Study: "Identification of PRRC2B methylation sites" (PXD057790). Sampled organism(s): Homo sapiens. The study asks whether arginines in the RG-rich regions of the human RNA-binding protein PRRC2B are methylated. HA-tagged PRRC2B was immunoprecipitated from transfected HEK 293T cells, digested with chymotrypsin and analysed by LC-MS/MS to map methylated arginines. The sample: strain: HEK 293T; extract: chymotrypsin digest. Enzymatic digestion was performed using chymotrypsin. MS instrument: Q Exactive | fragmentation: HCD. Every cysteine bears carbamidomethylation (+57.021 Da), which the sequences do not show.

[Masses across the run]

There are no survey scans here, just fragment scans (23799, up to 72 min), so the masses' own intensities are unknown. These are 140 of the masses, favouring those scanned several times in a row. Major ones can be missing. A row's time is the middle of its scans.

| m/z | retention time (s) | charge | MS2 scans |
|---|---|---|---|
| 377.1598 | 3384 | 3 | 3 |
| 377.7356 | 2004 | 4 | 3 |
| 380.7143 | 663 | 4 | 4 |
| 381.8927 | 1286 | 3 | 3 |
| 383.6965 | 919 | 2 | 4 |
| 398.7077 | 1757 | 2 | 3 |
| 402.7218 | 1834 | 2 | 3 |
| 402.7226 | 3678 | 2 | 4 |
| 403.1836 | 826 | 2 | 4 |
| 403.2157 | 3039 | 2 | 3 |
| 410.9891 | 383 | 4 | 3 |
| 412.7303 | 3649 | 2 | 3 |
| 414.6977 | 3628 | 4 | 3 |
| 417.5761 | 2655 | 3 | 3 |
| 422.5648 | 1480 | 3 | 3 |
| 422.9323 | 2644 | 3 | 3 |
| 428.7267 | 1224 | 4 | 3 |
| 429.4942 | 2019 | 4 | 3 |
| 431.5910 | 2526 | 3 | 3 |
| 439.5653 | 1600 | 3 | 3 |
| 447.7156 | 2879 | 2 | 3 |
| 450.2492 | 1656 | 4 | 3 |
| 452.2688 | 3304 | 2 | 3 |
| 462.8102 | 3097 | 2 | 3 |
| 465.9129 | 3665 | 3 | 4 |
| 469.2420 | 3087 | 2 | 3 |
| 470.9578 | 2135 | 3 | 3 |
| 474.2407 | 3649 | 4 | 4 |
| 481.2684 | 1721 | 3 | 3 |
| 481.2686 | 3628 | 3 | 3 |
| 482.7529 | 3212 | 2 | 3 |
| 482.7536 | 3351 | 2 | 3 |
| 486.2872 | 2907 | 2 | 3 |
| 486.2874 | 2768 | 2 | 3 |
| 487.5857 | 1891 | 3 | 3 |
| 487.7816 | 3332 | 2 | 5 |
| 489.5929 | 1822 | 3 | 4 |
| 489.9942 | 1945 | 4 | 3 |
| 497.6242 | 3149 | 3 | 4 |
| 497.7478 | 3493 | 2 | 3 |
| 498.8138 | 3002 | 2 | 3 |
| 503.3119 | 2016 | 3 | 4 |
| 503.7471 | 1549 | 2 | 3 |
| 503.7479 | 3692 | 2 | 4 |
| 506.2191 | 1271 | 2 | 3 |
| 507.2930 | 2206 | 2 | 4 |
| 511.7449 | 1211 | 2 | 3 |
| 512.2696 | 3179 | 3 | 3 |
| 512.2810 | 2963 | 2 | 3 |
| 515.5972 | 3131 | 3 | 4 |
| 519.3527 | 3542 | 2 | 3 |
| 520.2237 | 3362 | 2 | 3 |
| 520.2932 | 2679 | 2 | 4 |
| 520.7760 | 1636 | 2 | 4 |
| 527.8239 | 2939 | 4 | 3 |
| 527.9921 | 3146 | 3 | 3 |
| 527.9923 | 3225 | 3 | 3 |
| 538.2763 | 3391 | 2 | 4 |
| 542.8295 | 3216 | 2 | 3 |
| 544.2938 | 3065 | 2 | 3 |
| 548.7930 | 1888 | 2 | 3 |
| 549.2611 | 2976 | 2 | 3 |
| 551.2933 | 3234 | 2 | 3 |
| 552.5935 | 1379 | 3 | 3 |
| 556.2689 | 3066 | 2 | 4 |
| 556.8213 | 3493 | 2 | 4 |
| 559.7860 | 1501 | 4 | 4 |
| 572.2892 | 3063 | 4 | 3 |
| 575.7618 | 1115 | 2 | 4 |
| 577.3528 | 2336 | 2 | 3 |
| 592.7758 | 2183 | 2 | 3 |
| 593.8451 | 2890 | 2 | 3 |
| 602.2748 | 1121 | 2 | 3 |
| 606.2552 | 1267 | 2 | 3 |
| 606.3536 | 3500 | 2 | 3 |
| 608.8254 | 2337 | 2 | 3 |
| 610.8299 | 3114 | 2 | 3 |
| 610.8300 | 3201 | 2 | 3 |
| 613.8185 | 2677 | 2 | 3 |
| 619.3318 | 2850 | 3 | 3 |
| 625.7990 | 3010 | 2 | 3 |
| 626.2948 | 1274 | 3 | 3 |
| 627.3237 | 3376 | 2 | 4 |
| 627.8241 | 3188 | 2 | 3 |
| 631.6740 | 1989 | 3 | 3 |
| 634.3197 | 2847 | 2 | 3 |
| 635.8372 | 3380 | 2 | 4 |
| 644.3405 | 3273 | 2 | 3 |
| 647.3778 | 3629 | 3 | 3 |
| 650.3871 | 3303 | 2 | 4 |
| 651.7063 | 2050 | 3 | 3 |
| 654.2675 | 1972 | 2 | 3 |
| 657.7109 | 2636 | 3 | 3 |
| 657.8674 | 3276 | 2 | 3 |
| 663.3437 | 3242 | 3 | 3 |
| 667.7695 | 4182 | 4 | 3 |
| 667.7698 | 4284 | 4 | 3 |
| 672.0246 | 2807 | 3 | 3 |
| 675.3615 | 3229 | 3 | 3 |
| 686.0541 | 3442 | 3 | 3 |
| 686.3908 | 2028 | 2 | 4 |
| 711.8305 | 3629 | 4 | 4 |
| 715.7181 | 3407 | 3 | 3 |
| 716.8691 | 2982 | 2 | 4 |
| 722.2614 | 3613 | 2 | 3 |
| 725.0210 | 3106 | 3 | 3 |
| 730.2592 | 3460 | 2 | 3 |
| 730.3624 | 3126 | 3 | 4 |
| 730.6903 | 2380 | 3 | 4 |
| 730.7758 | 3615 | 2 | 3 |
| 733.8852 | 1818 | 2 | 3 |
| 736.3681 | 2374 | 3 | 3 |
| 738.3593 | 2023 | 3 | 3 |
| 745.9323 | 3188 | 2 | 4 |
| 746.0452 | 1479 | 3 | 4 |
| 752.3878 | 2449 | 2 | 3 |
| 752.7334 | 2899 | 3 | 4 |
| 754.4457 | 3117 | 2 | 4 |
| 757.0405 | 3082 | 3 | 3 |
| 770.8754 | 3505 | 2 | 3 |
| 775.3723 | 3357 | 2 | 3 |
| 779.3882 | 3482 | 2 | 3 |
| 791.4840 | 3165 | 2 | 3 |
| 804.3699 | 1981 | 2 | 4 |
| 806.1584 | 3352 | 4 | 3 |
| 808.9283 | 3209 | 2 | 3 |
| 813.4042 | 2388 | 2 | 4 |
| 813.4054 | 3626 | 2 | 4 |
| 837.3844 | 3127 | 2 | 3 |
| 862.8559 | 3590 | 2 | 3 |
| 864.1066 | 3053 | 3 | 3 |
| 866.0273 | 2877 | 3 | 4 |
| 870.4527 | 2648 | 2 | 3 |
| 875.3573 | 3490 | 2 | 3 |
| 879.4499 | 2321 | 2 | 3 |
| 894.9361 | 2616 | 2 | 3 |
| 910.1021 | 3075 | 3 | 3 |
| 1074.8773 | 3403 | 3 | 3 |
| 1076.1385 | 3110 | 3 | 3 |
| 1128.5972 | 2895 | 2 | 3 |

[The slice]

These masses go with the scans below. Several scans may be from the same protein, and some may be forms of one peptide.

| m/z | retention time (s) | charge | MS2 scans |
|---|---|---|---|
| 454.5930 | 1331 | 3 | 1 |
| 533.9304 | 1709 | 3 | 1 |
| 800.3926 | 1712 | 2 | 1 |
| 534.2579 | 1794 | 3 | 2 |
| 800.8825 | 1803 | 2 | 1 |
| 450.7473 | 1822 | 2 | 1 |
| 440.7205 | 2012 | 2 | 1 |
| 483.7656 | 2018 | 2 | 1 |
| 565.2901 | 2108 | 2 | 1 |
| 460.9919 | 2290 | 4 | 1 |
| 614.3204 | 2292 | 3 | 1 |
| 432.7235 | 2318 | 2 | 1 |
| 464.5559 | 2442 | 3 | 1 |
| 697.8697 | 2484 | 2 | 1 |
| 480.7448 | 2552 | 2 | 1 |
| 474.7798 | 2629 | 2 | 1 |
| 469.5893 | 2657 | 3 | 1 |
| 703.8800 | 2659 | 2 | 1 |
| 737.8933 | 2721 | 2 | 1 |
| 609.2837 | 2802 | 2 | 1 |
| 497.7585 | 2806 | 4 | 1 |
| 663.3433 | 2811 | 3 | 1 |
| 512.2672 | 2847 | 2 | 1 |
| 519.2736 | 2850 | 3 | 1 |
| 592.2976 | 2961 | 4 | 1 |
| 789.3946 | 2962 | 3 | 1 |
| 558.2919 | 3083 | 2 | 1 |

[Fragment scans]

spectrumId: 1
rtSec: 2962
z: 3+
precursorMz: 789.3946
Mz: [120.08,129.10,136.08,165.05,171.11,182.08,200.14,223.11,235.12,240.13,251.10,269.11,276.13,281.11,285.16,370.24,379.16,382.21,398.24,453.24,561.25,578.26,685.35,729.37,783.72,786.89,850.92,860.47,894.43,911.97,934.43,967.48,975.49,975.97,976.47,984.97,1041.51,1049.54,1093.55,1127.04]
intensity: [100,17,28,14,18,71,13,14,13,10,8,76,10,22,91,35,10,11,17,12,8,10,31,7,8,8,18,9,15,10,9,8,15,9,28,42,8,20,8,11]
Matched peaks:
y1 +Y: 182.08
y2 +S: 269.11
y7: 934.43
y16(2+): 984.97
y17(2+) +L: 1041.51
y19(2+) +GN: 1127.04
b2 +IG: 171.11
b3 +N: 285.16
b4 +L: 398.24
b8: 860.47
b9 +D: 975.49
b16(2+): 911.97
b18(2+) +FQ: 1049.54
y2-H2O: 251.10
y3-H2O: 379.16
y16-H2O(2+): 975.97
a4: 370.24
precursor-NH3(3+): 783.72
int. PH: 235.12
int. FQ: 276.13
int. GNLP: 382.21
int. PHEVD: 578.26
F immonium: 120.08
Y immonium: 136.08
Candidate: IGNLPHEVDKSELKDFFQSY, 99%

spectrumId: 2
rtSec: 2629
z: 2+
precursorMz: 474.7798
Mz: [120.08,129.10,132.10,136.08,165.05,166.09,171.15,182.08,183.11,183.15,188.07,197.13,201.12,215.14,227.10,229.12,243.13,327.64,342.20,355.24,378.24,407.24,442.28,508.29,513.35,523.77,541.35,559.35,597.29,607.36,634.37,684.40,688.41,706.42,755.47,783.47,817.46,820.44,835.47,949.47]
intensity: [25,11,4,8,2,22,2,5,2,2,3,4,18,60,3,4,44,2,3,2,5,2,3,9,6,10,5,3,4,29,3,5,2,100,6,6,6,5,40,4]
Matched peaks:
y1 +F: 166.09
y4 +RSV: 508.29
y5 +V: 607.36
y6 +V: 706.42
y7 +E: 835.47
b2 +LE: 243.13
b3 +V: 342.20
b6 +VRS: 684.40
b7 +V: 783.47
y6-H2O: 688.41
y7-H2O: 817.46
a2: 215.14
a7: 755.47
int. EV-CO: 201.12
int. EV: 229.12
int. VVR: 355.24
int. VVRS: 442.28
F immonium: 120.08
Candidate: LEVVRSVF, 99%

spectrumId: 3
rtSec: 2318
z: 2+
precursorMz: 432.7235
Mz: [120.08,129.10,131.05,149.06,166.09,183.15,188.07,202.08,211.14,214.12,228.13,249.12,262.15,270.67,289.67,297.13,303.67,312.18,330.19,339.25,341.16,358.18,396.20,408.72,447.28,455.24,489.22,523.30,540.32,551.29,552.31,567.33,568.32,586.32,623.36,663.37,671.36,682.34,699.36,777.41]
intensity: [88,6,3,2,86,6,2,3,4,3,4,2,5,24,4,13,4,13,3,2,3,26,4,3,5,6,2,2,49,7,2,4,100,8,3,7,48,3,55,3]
Matched peaks:
y1 +F: 166.09
y2 +M: 297.13
y5 +RPI: 663.37
y6 +N: 777.41
b2 +SN: 202.08
b3 +R: 358.18
b4 +P: 455.24
b5 +I: 568.32
b6 +M: 699.36
b3-NH3: 341.16
b5-NH3: 551.29
b6-NH3: 682.34
a3: 330.19
a5: 540.32
a6: 671.36
int. PI-CO: 183.15
int. PI: 211.14
F immonium: 120.08
Candidate: SNRPIMF, 99%

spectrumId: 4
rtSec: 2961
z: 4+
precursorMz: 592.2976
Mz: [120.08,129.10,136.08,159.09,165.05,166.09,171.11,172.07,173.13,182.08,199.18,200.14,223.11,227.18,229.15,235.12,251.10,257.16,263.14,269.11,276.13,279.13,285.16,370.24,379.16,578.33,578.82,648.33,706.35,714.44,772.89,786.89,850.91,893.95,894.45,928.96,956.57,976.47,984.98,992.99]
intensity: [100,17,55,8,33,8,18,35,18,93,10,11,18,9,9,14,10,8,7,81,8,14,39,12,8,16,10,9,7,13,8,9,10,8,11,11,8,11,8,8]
The same neutral mass as scan 1, in a different charge state and at about the same time. The peaks in common include scan 1's b2, b3, y1, y2 and y16(2+).
Matched peaks:
y1 +Y: 182.08
y2 +S: 269.11
y16(2+): 984.98
b2 +IG: 171.11
b3 +N: 285.16
y2-H2O: 251.10
y3-H2O: 379.16
a3: 257.16
int. GN: 172.07
int. PH: 235.12
int. FQ: 276.13
int. PHEVDK: 706.35
F immonium: 120.08
Y immonium: 136.08
Candidate: IGNLPHEVDKSELKDFFQSY, 90%

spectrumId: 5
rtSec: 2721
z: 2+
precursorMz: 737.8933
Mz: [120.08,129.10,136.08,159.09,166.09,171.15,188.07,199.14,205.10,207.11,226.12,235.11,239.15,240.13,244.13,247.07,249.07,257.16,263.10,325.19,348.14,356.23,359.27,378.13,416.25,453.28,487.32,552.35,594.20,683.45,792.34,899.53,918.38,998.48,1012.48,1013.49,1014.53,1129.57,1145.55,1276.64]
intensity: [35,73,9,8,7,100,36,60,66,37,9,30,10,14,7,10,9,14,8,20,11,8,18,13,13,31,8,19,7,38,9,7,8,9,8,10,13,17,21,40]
Matched peaks:
y3 +KVL: 359.27
y4 +Q: 487.32
y6 +PV: 683.45
y10: 1129.57
y11 +F: 1276.64
b2 +VV: 199.14
b7: 792.34
a2: 171.15
int. PVQ: 325.19
int. VQK: 356.23
int. FDD: 378.13
int. PVQK: 453.28
int. PVQKV: 552.35
F immonium: 120.08
Candidate: VVFDDSEPVQKVL, 99%

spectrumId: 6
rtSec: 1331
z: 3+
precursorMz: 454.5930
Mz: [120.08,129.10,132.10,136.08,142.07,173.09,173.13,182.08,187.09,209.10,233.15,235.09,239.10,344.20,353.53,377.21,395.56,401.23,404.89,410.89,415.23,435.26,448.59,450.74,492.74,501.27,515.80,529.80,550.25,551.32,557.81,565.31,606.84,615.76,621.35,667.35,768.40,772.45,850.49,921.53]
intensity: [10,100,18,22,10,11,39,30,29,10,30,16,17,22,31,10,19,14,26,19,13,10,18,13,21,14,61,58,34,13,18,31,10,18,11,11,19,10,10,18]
Matched peaks:
y1 +L: 132.10
y2 +T: 233.15
b7: 850.49
b8 +A: 921.53
b9(2+) +H: 529.80
b10(2+) +A: 565.31
y9-H2O(2+): 501.27
y10-H2O(2+): 557.81
precursor-H2O(3+): 448.59
Candidate: TKIRHVDAHATL, 90%

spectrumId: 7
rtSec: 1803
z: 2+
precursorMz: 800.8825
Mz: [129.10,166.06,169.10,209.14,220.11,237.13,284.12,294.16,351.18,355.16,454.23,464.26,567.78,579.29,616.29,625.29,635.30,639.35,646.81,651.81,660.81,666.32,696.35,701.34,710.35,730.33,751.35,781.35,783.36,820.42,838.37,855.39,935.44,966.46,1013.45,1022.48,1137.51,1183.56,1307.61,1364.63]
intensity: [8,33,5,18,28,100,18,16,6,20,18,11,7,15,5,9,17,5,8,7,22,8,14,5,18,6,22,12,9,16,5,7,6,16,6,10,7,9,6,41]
Matched peaks:
y6: 635.30
y8 +GK: 820.42
y9 +N[Deamidated]: 935.44
y10 +S: 1022.48
y11 +D: 1137.51
y13 +GL: 1307.61
y14 +G: 1364.63
y15(2+) +H: 751.35
b2 +VH: 237.13
b3 +G: 294.16
b4 +G: 351.18
b5 +L: 464.26
b6 +D: 579.29
b7 +S: 666.32
b8 +N[Deamidated]: 781.35
b9 +G: 838.37
b10 +K: 966.46
b12(2+) +PA: 567.78
b13(2+) +D: 625.29
b14(2+) +A: 660.81
b15(2+) +V: 710.35
b13-H2O(2+): 616.29
b14-H2O(2+): 651.81
b15-H2O(2+): 701.34
a2: 209.14
int. PA: 169.10
int. PAD: 284.12
int. PADA: 355.16
int. PADAV: 454.23
Candidate: VHGGLDSN[Deamidated]GKPADAVY, 99%

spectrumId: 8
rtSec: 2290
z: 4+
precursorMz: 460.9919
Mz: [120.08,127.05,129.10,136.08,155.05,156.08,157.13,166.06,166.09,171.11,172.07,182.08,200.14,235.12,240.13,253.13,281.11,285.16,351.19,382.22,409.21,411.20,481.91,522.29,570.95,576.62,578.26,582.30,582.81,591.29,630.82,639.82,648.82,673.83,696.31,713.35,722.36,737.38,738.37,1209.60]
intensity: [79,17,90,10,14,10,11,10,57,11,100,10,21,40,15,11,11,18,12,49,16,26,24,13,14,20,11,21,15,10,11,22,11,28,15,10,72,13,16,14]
Against scan 4, this peptide measures about 525.22 Da lighter. Recurring here: that scan's b2 and b3. Shifted by that mass, divided by the ion's charge: scan 4's y16(2+) to 722.36 (y12(2+) here).
Matched peaks:
y1 +F: 166.09
y2 +D: 281.11
y3 +K: 409.21
y4 +L: 522.29
y6 +SE: 738.37
y10: 1209.60
y11(2+) +H: 673.83
y12(2+) +P: 722.36
y12(3+): 481.91
y15(3+) +GNL: 576.62
b2 +IG: 171.11
b3 +N: 285.16
y12-H2O(2+): 713.35
int. PHEVD: 578.26
F immonium: 120.08
Candidate: IGNLPHEVDKSELKDF, 99%

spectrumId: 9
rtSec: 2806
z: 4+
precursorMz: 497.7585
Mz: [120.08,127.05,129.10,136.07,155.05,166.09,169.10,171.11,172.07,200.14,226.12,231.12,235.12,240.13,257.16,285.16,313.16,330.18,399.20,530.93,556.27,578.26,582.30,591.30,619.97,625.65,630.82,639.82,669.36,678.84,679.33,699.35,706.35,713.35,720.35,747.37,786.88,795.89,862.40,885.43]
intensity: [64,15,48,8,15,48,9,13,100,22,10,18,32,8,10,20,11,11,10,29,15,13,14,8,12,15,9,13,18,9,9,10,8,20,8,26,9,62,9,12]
Against scan 8, this peptide measures about 147.07 Da heavier. Shared peaks include scan 8's b2, b3 and y1. Moved by the same mass, divided by the ion's charge: scan 8's y3 to 556.27 (y4 here), y4 to 669.36 (y5 here), y6 to 885.43 (y7 here), y11(2+) to 747.37 (y12(2+) here), y12(2+) to 795.89 (y13(2+) here).
Matched peaks:
y1 +F: 166.09
y2 +F: 313.16
y4 +KD: 556.27
y5 +L: 669.36
y7 +SE: 885.43
y11(2+): 678.84
y12(2+) +H: 747.37
y13(2+) +P: 795.89
y13(3+): 530.93
y16(3+) +GNL: 625.65
b2 +IG: 171.11
b3 +N: 285.16
y13-H2O(2+): 786.88
a3: 257.16
int. GN: 172.07
int. PH: 235.12
int. PHEVD: 578.26
int. PHEVDK: 706.35
F immonium: 120.08
Candidate: IGNLPHEVDKSELKDFF, 99%

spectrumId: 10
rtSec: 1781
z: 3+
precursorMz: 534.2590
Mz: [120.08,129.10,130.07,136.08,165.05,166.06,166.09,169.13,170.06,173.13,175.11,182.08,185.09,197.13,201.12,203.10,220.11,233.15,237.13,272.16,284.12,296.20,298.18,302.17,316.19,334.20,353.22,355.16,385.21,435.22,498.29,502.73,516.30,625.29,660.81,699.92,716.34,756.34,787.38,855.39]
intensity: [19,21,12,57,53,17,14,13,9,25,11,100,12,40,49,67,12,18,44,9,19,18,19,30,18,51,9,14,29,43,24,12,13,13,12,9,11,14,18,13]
The same neutral mass as scan 7, at another charge and at about the same time. Recurring here: scan 7's b2, b13(2+) and b14(2+).
Matched peaks:
y1 +Y: 182.08
b2 +VH: 237.13
b13(2+): 625.29
b14(2+) +A: 660.81
y10-H2O(2+): 502.73
int. PAD: 284.12
int. PADA: 355.16
Y immonium: 136.08
Candidate: VHGGLDSN[Deamidated]GKPADAVY, 75%

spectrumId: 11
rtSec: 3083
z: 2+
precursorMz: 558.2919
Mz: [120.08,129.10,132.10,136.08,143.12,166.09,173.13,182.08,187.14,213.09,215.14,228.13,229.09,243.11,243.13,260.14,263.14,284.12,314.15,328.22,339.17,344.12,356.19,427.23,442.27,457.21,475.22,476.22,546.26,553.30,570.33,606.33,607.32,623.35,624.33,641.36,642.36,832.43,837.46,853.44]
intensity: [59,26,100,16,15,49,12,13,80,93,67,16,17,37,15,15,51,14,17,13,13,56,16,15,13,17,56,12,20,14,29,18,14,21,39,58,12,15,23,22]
Matched peaks:
y1 +L: 132.10
y2 +M: 263.14
y4 +PD: 475.22
y5 +A: 546.26
b2 +TL: 215.14
b3 +L: 328.22
b4 +N: 442.27
b5 +Q: 570.33
b6 +A: 641.36
b8 +PD: 853.44
y4-H2O: 457.21
b5-NH3: 553.30
b6-H2O: 623.35
b6-NH3: 624.33
a2: 187.14
int. PD: 213.09
int. LN: 228.13
int. NQ: 243.11
int. APD: 284.12
int. NQA: 314.15
int. LNQ: 356.19
int. LNQA: 427.23
Candidate: TLLNQAPDML, 99%

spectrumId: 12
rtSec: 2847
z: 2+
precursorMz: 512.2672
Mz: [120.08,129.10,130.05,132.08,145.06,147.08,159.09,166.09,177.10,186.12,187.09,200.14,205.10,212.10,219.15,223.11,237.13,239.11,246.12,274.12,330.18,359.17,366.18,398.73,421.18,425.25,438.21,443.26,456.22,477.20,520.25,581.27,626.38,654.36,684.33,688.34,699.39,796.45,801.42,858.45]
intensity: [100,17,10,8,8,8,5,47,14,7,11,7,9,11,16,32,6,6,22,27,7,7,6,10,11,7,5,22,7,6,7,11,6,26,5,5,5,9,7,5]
Matched peaks:
y1 +F: 166.09
y2 +G: 223.11
y5 +PNF: 581.27
b2 +SG: 145.06
b4 +GK: 330.18
b5 +L: 443.26
b7 +PN: 654.36
b8 +F: 801.42
b9 +G: 858.45
y2-H2O: 205.10
b5-H2O: 425.25
int. GK: 186.12
int. PN: 212.10
int. PNF: 359.17
F immonium: 120.08
Candidate: SGGKLPNFGF, 99%

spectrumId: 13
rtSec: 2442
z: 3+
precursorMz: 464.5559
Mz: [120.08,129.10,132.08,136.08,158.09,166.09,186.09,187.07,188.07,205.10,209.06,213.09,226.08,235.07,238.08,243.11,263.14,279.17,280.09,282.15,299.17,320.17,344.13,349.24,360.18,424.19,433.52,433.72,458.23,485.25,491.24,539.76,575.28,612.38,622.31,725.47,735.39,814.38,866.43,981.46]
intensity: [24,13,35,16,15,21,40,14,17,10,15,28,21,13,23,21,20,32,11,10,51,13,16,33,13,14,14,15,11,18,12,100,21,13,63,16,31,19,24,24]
Matched peaks:
y3 +RFY: 485.25
y4 +H: 622.31
y5 +L: 735.39
y6 +M: 866.43
y6(2+): 433.72
y7 +D: 981.46
y8(2+) +P: 539.76
y8(3+): 360.18
y9(2+) +A: 575.28
b2 +NQ: 243.11
b2-NH3: 226.08
int. PD: 213.09
int. PDM: 344.13
F immonium: 120.08
Y immonium: 136.08
Candidate: NQAPDMLHRFY, 99%

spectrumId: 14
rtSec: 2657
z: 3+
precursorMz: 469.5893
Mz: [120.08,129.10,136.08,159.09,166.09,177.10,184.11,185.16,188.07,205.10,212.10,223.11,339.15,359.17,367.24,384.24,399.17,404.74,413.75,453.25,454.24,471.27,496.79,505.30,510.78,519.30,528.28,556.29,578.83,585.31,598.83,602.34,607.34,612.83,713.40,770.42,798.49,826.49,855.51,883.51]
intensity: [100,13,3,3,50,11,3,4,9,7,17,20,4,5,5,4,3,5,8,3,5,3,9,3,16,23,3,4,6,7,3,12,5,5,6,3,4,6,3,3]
Against scan 12, the neutral mass is about 383.23 Da heavier. Recurring here: that scan's y1 and y2. Moved by the same mass: that scan's b2 to 528.28 (b5 here), b4 to 713.40 (b7 here), b5 to 826.49 (b8 here).
Matched peaks:
y1 +F: 166.09
y2 +G: 223.11
b3 +RIN: 384.24
b4 +S: 471.27
b5 +G: 528.28
b6 +G: 585.31
b7 +K: 713.40
b8 +L: 826.49
b8(2+): 413.75
b10(2+) +PN: 519.30
y2-H2O: 205.10
b3-NH3(2+): 184.11
b4-H2O: 453.25
b4-NH3: 454.24
b8-H2O(2+): 404.74
b10-NH3(2+): 510.78
b12-NH3(2+): 612.83
a8: 798.49
int. PN: 212.10
int. PNF: 359.17
F immonium: 120.08
Candidate: RINSGGKLPNFGF, 99%

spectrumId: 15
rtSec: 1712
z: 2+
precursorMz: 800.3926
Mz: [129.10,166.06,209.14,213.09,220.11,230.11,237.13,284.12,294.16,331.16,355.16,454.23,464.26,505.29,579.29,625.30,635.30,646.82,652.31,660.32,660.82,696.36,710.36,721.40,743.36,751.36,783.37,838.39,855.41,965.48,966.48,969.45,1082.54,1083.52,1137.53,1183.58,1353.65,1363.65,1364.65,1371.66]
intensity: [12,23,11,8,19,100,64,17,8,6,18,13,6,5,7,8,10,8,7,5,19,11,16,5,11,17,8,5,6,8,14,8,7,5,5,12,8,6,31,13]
Compared with scan 7, the neutral mass is about 0.98 Da lighter. The peaks in common include scan 7's b2, b3, b5, b6 and y6. Shifted by that mass, divided by the ion's charge: that scan's b10 to 965.48, b14(2+) to 660.32, y14 to 1363.65.
Matched peaks:
y6: 635.30
y12(2+): 625.30
y14 +GG: 1363.65
b2 +VH: 237.13
b3 +G: 294.16
b5 +GL: 464.26
b6 +D: 579.29
b10: 965.48
b14(2+): 660.32
a2: 209.14
int. PAD: 284.12
int. PADA: 355.16
int. PADAV: 454.23
Candidate: VHGGLDSNGKPADAVY, 90%

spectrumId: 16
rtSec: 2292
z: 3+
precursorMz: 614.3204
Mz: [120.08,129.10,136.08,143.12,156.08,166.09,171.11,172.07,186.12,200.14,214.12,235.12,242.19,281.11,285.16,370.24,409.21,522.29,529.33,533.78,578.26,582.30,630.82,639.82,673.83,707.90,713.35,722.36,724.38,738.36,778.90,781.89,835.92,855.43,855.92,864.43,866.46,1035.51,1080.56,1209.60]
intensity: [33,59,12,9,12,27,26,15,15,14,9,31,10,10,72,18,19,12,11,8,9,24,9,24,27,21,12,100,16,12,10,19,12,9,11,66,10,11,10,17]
The same neutral mass as scan 8, in a different charge state and at about the same time. The peaks in common include that scan's y1, y2, y3, y4, y6, y10, y11(2+) and y12(2+).
Matched peaks:
y1 +F: 166.09
y2 +D: 281.11
y3 +K: 409.21
y4 +L: 522.29
y6 +SE: 738.36
y7 +K: 866.46
y9 +VD: 1080.56
y10 +E: 1209.60
y11(2+) +H: 673.83
y12(2+) +P: 722.36
y13(2+) +L: 778.90
y14(2+) +N: 835.92
y15(2+) +G: 864.43
b2 +IG: 171.11
b3 +N: 285.16
y12-H2O(2+): 713.35
y15-H2O(2+): 855.43
y15-NH3(2+): 855.92
a2: 143.12
int. GN: 172.07
int. PH: 235.12
int. LK: 242.19
int. PHEVD: 578.26
F immonium: 120.08
Candidate: IGNLPHEVDKSELKDF, 99%

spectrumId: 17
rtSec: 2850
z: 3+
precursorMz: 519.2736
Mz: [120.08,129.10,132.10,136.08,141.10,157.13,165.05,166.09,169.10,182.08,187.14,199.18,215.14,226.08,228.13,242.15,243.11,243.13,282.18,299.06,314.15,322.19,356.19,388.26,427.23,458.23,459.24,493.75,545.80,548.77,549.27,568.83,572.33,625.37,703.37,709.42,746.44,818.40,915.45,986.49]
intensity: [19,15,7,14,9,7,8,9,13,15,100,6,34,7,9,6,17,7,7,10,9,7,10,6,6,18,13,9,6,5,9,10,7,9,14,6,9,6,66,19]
Relative to scan 11, the neutral mass is about 440.23 Da heavier. Recurring here: scan 11's b2. Shifted by that mass: that scan's y1 to 572.33 (y4 here), y2 to 703.37 (y5 here), y4 to 915.45 (y7 here), y5 to 986.49 (y8 here).
Matched peaks:
y1 +F: 166.09
y2 +R: 322.19
y3 +H: 459.24
y4 +L: 572.33
y5 +M: 703.37
y6 +D: 818.40
y7 +P: 915.45
y7(2+): 458.23
y8 +A: 986.49
y8(2+): 493.75
b2 +TL: 215.14
y9-H2O(2+): 548.77
y9-NH3(2+): 549.27
a2: 187.14
int. AP-CO: 141.10
int. AP: 169.10
int. LN: 228.13
int. NQ: 243.11
int. NQA: 314.15
int. LNQ: 356.19
int. LNQA: 427.23
F immonium: 120.08
Candidate: TLLNQAPDMLHRF, 99%

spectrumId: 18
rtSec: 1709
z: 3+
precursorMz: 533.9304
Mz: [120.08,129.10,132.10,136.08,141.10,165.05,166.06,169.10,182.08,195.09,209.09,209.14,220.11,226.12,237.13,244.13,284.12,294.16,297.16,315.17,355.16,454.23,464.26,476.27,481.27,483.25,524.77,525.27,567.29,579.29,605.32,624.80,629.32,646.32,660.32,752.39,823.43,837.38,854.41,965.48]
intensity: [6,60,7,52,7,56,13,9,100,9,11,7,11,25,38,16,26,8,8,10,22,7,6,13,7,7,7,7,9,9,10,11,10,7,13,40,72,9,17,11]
Same neutral mass as scan 15, at another charge and at about the same time. The peaks in common include that scan's b2, b3, b5, b6, b10 and b14(2+).
Matched peaks:
y1 +Y: 182.08
b2 +VH: 237.13
b3 +G: 294.16
b5 +GL: 464.26
b6 +D: 579.29
b9 +SNG: 837.38
b10 +K: 965.48
b12(2+) +PA: 567.29
b13(2+) +D: 624.80
b14(2+) +A: 660.32
a2: 209.14
int. PAD: 284.12
int. PADA: 355.16
int. PADAV: 454.23
Y immonium: 136.08
Candidate: VHGGLDSNGKPADAVY, 99%

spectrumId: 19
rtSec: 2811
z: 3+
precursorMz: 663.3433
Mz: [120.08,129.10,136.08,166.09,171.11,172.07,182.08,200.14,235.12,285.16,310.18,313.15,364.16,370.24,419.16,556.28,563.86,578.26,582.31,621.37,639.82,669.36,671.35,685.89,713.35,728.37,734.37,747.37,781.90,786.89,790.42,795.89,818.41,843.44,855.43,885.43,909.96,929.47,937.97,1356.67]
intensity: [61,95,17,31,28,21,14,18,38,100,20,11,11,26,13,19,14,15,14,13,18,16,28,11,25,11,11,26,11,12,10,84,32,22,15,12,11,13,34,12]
The same neutral mass as scan 9, at another charge and at about the same time. Shared peaks include that scan's b3, y1, y2, y4, y5, y7, y12(2+) and y13(2+).
Matched peaks:
y1 +F: 166.09
y2 +F: 313.15
y4 +KD: 556.28
y5 +L: 669.36
y7 +SE: 885.43
y11: 1356.67
y12(2+) +H: 747.37
y13(2+) +P: 795.89
y16(2+) +GNL: 937.97
b2 +IG: 171.11
b3 +N: 285.16
y13-H2O(2+): 786.89
b8-NH3: 843.44
int. GN: 172.07
int. PH: 235.12
int. PHE: 364.16
int. PHEVD: 578.26
F immonium: 120.08
Candidate: IGNLPHEVDKSELKDFF, 99%

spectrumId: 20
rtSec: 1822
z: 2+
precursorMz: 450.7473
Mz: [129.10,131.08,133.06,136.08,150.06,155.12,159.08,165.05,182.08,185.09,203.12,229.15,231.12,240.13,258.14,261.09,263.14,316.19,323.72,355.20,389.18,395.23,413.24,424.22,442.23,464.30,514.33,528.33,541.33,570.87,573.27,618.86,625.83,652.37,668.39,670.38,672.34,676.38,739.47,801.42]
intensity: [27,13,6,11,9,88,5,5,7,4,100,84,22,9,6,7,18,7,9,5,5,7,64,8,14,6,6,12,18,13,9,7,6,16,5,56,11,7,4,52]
Matched peaks:
y2 +PL: 229.15
y3 +S: 316.19
y4 +P: 413.24
y5 +K: 541.33
y6 +E: 670.38
y7 +M: 801.42
b2 +VM: 231.12
b6: 672.34
y4-H2O: 395.23
y6-H2O: 652.37
a2: 203.12
precursor-NH3(2+): 442.23
int. PS: 185.09
int. EK-H2O: 240.13
int. EK: 258.14
int. ME: 261.09
int. EKP: 355.20
int. MEK: 389.18
Candidate: VMEKPSPL, 99%

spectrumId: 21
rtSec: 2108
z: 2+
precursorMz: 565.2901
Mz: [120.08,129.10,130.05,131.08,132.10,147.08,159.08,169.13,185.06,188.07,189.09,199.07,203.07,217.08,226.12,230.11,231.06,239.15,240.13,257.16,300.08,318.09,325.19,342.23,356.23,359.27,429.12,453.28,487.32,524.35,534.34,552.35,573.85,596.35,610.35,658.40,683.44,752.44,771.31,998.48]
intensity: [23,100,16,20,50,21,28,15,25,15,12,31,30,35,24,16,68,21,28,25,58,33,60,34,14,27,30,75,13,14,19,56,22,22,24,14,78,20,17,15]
Compared with scan 5, the neutral mass is about 345.21 Da lighter. Recurring here: scan 5's y3, y4 and y6.
Matched peaks:
y1 +L: 132.10
y3 +KV: 359.27
y4 +Q: 487.32
y6 +PV: 683.44
y6(2+): 342.23
b2 +DD: 231.06
b3 +S: 318.09
b7: 771.31
b9 +KV: 998.48
b3-H2O: 300.08
b4-H2O: 429.12
a2: 203.07
int. PVQ: 325.19
int. VQK: 356.23
int. PVQK: 453.28
int. PVQKV: 552.35
Candidate: DDSEPVQKVL, 99%

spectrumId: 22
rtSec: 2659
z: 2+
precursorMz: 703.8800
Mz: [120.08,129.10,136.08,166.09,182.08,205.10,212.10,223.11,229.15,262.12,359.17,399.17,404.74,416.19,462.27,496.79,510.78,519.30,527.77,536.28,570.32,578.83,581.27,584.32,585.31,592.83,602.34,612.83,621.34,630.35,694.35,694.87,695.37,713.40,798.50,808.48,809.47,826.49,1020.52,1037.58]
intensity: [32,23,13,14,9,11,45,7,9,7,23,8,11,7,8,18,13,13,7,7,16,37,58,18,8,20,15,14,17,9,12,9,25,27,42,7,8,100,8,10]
The same neutral mass as scan 14, at another charge and at about the same time. Recurring here: scan 14's b6, b7, b8, b10(2+), y1 and y2.
Matched peaks:
y1 +F: 166.09
y2 +G: 223.11
y5 +PNF: 581.27
y6 +L: 694.35
b6: 585.31
b7 +K: 713.40
b8 +L: 826.49
b9(2+) +P: 462.27
b10 +N: 1037.58
b10(2+): 519.30
b11(2+) +F: 592.83
b12(2+) +G: 621.34
y2-H2O: 205.10
b8-H2O: 808.48
b8-NH3: 809.47
b8-H2O(2+): 404.74
b10-NH3(2+): 510.78
b11-NH3(2+): 584.32
b12-NH3(2+): 612.83
a8: 798.50
precursor-H2O(2+): 694.87
precursor-NH3(2+): 695.37
int. PN: 212.10
int. NF: 262.12
int. PNF: 359.17
int. PNFG: 416.19
F immonium: 120.08
Candidate: RINSGGKLPNFGF, 99%

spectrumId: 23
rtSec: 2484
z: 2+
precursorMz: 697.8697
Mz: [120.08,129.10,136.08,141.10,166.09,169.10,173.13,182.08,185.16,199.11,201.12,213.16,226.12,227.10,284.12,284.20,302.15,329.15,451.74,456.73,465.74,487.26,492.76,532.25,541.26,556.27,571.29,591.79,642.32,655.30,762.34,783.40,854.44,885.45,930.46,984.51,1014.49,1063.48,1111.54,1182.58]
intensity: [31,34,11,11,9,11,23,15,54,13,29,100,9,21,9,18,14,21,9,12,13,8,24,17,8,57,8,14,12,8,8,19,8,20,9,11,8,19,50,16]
Matched peaks:
y1 +Y: 182.08
y2 +F: 329.15
y4 +NK: 571.29
y5 +A: 642.32
y8 +GSV: 885.45
y9 +E: 1014.49
y10 +P: 1111.54
y10(2+): 556.27
y11 +A: 1182.58
y11(2+): 591.79
b2 +VL: 213.16
b3 +A: 284.20
a2: 185.16
int. AP-CO: 141.10
int. AP: 169.10
int. PE-CO: 199.11
int. PE: 227.10
int. PEG: 284.12
int. PEGSVA: 541.26
F immonium: 120.08
Y immonium: 136.08
Candidate: VLAPEGSVANKFY, 99%

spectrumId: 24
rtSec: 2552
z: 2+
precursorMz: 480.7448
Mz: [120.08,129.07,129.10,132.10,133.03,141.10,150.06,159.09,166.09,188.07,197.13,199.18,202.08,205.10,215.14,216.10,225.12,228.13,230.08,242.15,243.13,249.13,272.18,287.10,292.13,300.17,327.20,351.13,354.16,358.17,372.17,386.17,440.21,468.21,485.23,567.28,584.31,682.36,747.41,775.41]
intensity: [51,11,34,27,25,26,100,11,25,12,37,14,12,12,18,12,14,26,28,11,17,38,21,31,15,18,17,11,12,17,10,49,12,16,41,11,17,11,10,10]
Matched peaks:
y1 +M: 150.06
y2 +V: 249.13
b2 +ND: 230.08
b3 +G: 287.10
b4 +V: 386.17
b5 +V: 485.23
b6 +V: 584.31
b5-NH3: 468.21
b6-NH3: 567.28
a2: 202.08
a4: 358.17
int. VVQ: 327.20
Candidate: NDGVVVQVM, 99%

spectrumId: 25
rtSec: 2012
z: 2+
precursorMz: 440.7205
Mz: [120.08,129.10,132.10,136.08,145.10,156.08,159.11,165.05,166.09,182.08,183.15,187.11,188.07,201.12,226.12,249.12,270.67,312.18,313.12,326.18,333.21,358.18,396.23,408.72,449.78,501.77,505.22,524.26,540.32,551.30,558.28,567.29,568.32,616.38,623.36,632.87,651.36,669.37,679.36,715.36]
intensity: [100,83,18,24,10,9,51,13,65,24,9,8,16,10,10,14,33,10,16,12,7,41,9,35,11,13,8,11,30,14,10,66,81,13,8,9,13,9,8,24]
Against scan 3, this peptide measures about 15.99 Da heavier. Shared peaks include that scan's b3, b5 and y1. Shifted by that mass: scan 3's b6 to 715.36, y2 to 313.12, y5 to 679.36.
Matched peaks:
y1 +F: 166.09
y2 +M[Oxidation]: 313.12
y5 +RPI: 679.36
b3 +SNR: 358.18
b5 +PI: 568.32
b6 +M[Oxidation]: 715.36
y2-CH4SO: 249.12
b5-NH3: 551.30
b6-CH4SO: 651.36
a5: 540.32
precursor-CH4SO(2+): 408.72
F immonium: 120.08
Candidate: SNRPIM[Oxidation]F, 99%

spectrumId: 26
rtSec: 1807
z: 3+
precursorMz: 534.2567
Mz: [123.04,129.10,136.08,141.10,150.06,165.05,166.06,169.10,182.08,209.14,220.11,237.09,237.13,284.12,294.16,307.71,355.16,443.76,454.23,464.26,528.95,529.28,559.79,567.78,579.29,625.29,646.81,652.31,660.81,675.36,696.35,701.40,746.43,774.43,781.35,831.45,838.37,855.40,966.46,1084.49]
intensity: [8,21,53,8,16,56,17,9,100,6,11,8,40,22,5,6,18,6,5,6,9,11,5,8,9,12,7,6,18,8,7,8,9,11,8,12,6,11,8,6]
Same neutral mass as scan 7, at another charge and at about the same time. Shared peaks include scan 7's b5, b6, b8, b9, b10, b12(2+), b13(2+) and b14(2+).
Matched peaks:
y1 +Y: 182.08
b2 +VH: 237.13
b3 +G: 294.16
b5 +GL: 464.26
b6 +D: 579.29
b8 +SN[Deamidated]: 781.35
b9 +G: 838.37
b10 +K: 966.46
b12(2+) +PA: 567.78
b13(2+) +D: 625.29
b14(2+) +A: 660.81
a2: 209.14
int. PA-CO: 141.10
int. PA: 169.10
int. PAD: 284.12
int. PADA: 355.16
int. PADAV: 454.23
Y immonium: 136.08
Candidate: VHGGLDSN[Deamidated]GKPADAVY, 98%

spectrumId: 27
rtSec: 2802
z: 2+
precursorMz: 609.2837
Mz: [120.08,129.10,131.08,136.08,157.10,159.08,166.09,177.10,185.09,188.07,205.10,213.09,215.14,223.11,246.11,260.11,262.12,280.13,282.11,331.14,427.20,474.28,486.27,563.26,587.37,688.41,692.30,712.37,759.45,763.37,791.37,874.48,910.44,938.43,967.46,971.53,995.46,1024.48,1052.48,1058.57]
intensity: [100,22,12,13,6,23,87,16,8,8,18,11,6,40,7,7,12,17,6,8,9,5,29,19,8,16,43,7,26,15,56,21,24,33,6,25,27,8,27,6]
Matched peaks:
y1 +F: 166.09
y2 +G: 223.11
y3 +G: 280.13
y4 +F: 427.20
b4: 563.26
b5 +E: 692.30
b6 +V: 791.37
b7 +F: 938.43
b8 +G: 995.46
b9 +G: 1052.48
y3-H2O: 262.12
a6: 763.37
a7: 910.44
a8: 967.46
a9: 1024.48
F immonium: 120.08
Y immonium: 136.08
Candidate: RYQDEVFGGF, 99%
Looks chimeric with: SASPDATIRIW/2 at m/z 608.82, with b2 159.08, y1 205.10, b3 246.11, y3 474.28, y4 587.37, y5 688.41, y6 759.45, y7 874.48, y8 971.53, y9 1058.57

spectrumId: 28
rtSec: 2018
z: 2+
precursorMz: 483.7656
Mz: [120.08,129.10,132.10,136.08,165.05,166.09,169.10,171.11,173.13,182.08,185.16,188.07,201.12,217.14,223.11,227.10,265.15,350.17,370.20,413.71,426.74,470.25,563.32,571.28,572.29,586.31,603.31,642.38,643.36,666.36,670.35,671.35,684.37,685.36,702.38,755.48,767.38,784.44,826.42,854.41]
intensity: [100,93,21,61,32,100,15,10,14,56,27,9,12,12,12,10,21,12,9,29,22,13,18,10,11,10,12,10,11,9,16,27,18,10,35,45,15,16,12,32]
Matched peaks:
y1 +F: 166.09
y2 +V: 265.15
b6: 603.31
b7 +V: 702.38
b7-H2O: 684.37
b7-NH3: 685.36
F immonium: 120.08
Candidate: SKQASTVVF, 80%

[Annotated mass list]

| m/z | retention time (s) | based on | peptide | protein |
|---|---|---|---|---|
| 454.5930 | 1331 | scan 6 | TKIRHVDAHATL | G3BP1 (or a close relative) |
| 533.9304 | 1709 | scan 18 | VHGGLDSNGKPADAVY | G3BP1 |
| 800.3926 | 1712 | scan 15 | VHGGLDSNGKPADAVY | G3BP1 |
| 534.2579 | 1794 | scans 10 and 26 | VHGGLDSN[Deamidated]GKPADAVY | G3BP1 |
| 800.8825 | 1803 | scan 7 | VHGGLDSN[Deamidated]GKPADAVY | G3BP1 |
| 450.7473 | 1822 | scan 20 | VMEKPSPL | G3BP1 (or a close relative) |
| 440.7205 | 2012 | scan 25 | SNRPIM[Oxidation]F | G3BP1 |
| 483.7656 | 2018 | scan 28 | SKQASTVVF (uncertain) | UFL1, if the peptide is right |
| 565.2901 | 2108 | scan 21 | DDSEPVQKVL | G3BP1 |
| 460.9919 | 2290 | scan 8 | IGNLPHEVDKSELKDF | G3BP1 |
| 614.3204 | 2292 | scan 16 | IGNLPHEVDKSELKDF | G3BP1 |
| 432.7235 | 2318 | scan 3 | SNRPIMF | G3BP1 |
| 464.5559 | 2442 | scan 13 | NQAPDMLHRFY | G3BP1 |
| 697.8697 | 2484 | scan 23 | VLAPEGSVANKFY | G3BP1 |
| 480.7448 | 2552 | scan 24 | NDGVVVQVM | G3BP1 |
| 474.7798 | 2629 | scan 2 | LEVVRSVF | UFL1 |
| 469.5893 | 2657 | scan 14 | RINSGGKLPNFGF | G3BP1 |
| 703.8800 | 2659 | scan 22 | RINSGGKLPNFGF | G3BP1 |
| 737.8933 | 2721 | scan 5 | VVFDDSEPVQKVL | G3BP1 |
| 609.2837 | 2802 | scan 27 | RYQDEVFGGF | G3BP1 |
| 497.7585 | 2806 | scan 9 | IGNLPHEVDKSELKDFF | G3BP1 |
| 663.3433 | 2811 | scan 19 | IGNLPHEVDKSELKDFF | G3BP1 |
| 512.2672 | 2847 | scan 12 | SGGKLPNFGF | G3BP1 |
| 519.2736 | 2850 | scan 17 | TLLNQAPDMLHRF | G3BP1 |
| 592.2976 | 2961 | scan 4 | IGNLPHEVDKSELKDFFQSY | G3BP1 |
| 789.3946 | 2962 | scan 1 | IGNLPHEVDKSELKDFFQSY | G3BP1 |
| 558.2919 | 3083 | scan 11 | TLLNQAPDML | G3BP1 |

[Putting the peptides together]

- Scans 1, 3, 4, 5, 6, 7, 8, 9, 11, 12, 13, 14, 15, 16, 17, 18, 19, 20, 21, 22, 23, 24, 25, 26 and 27: 17 peptides of Ras GTPase-activating protein-binding protein 1 (G3BP1, Q13283). These scans cover residues 2-9, 21-34, 41-56, 75-95, 113-125, 132-141, 344-363 and 370-402 of its 466 residues. 2 of the peptides could also come from a close relative. Scan 10 may belong here too.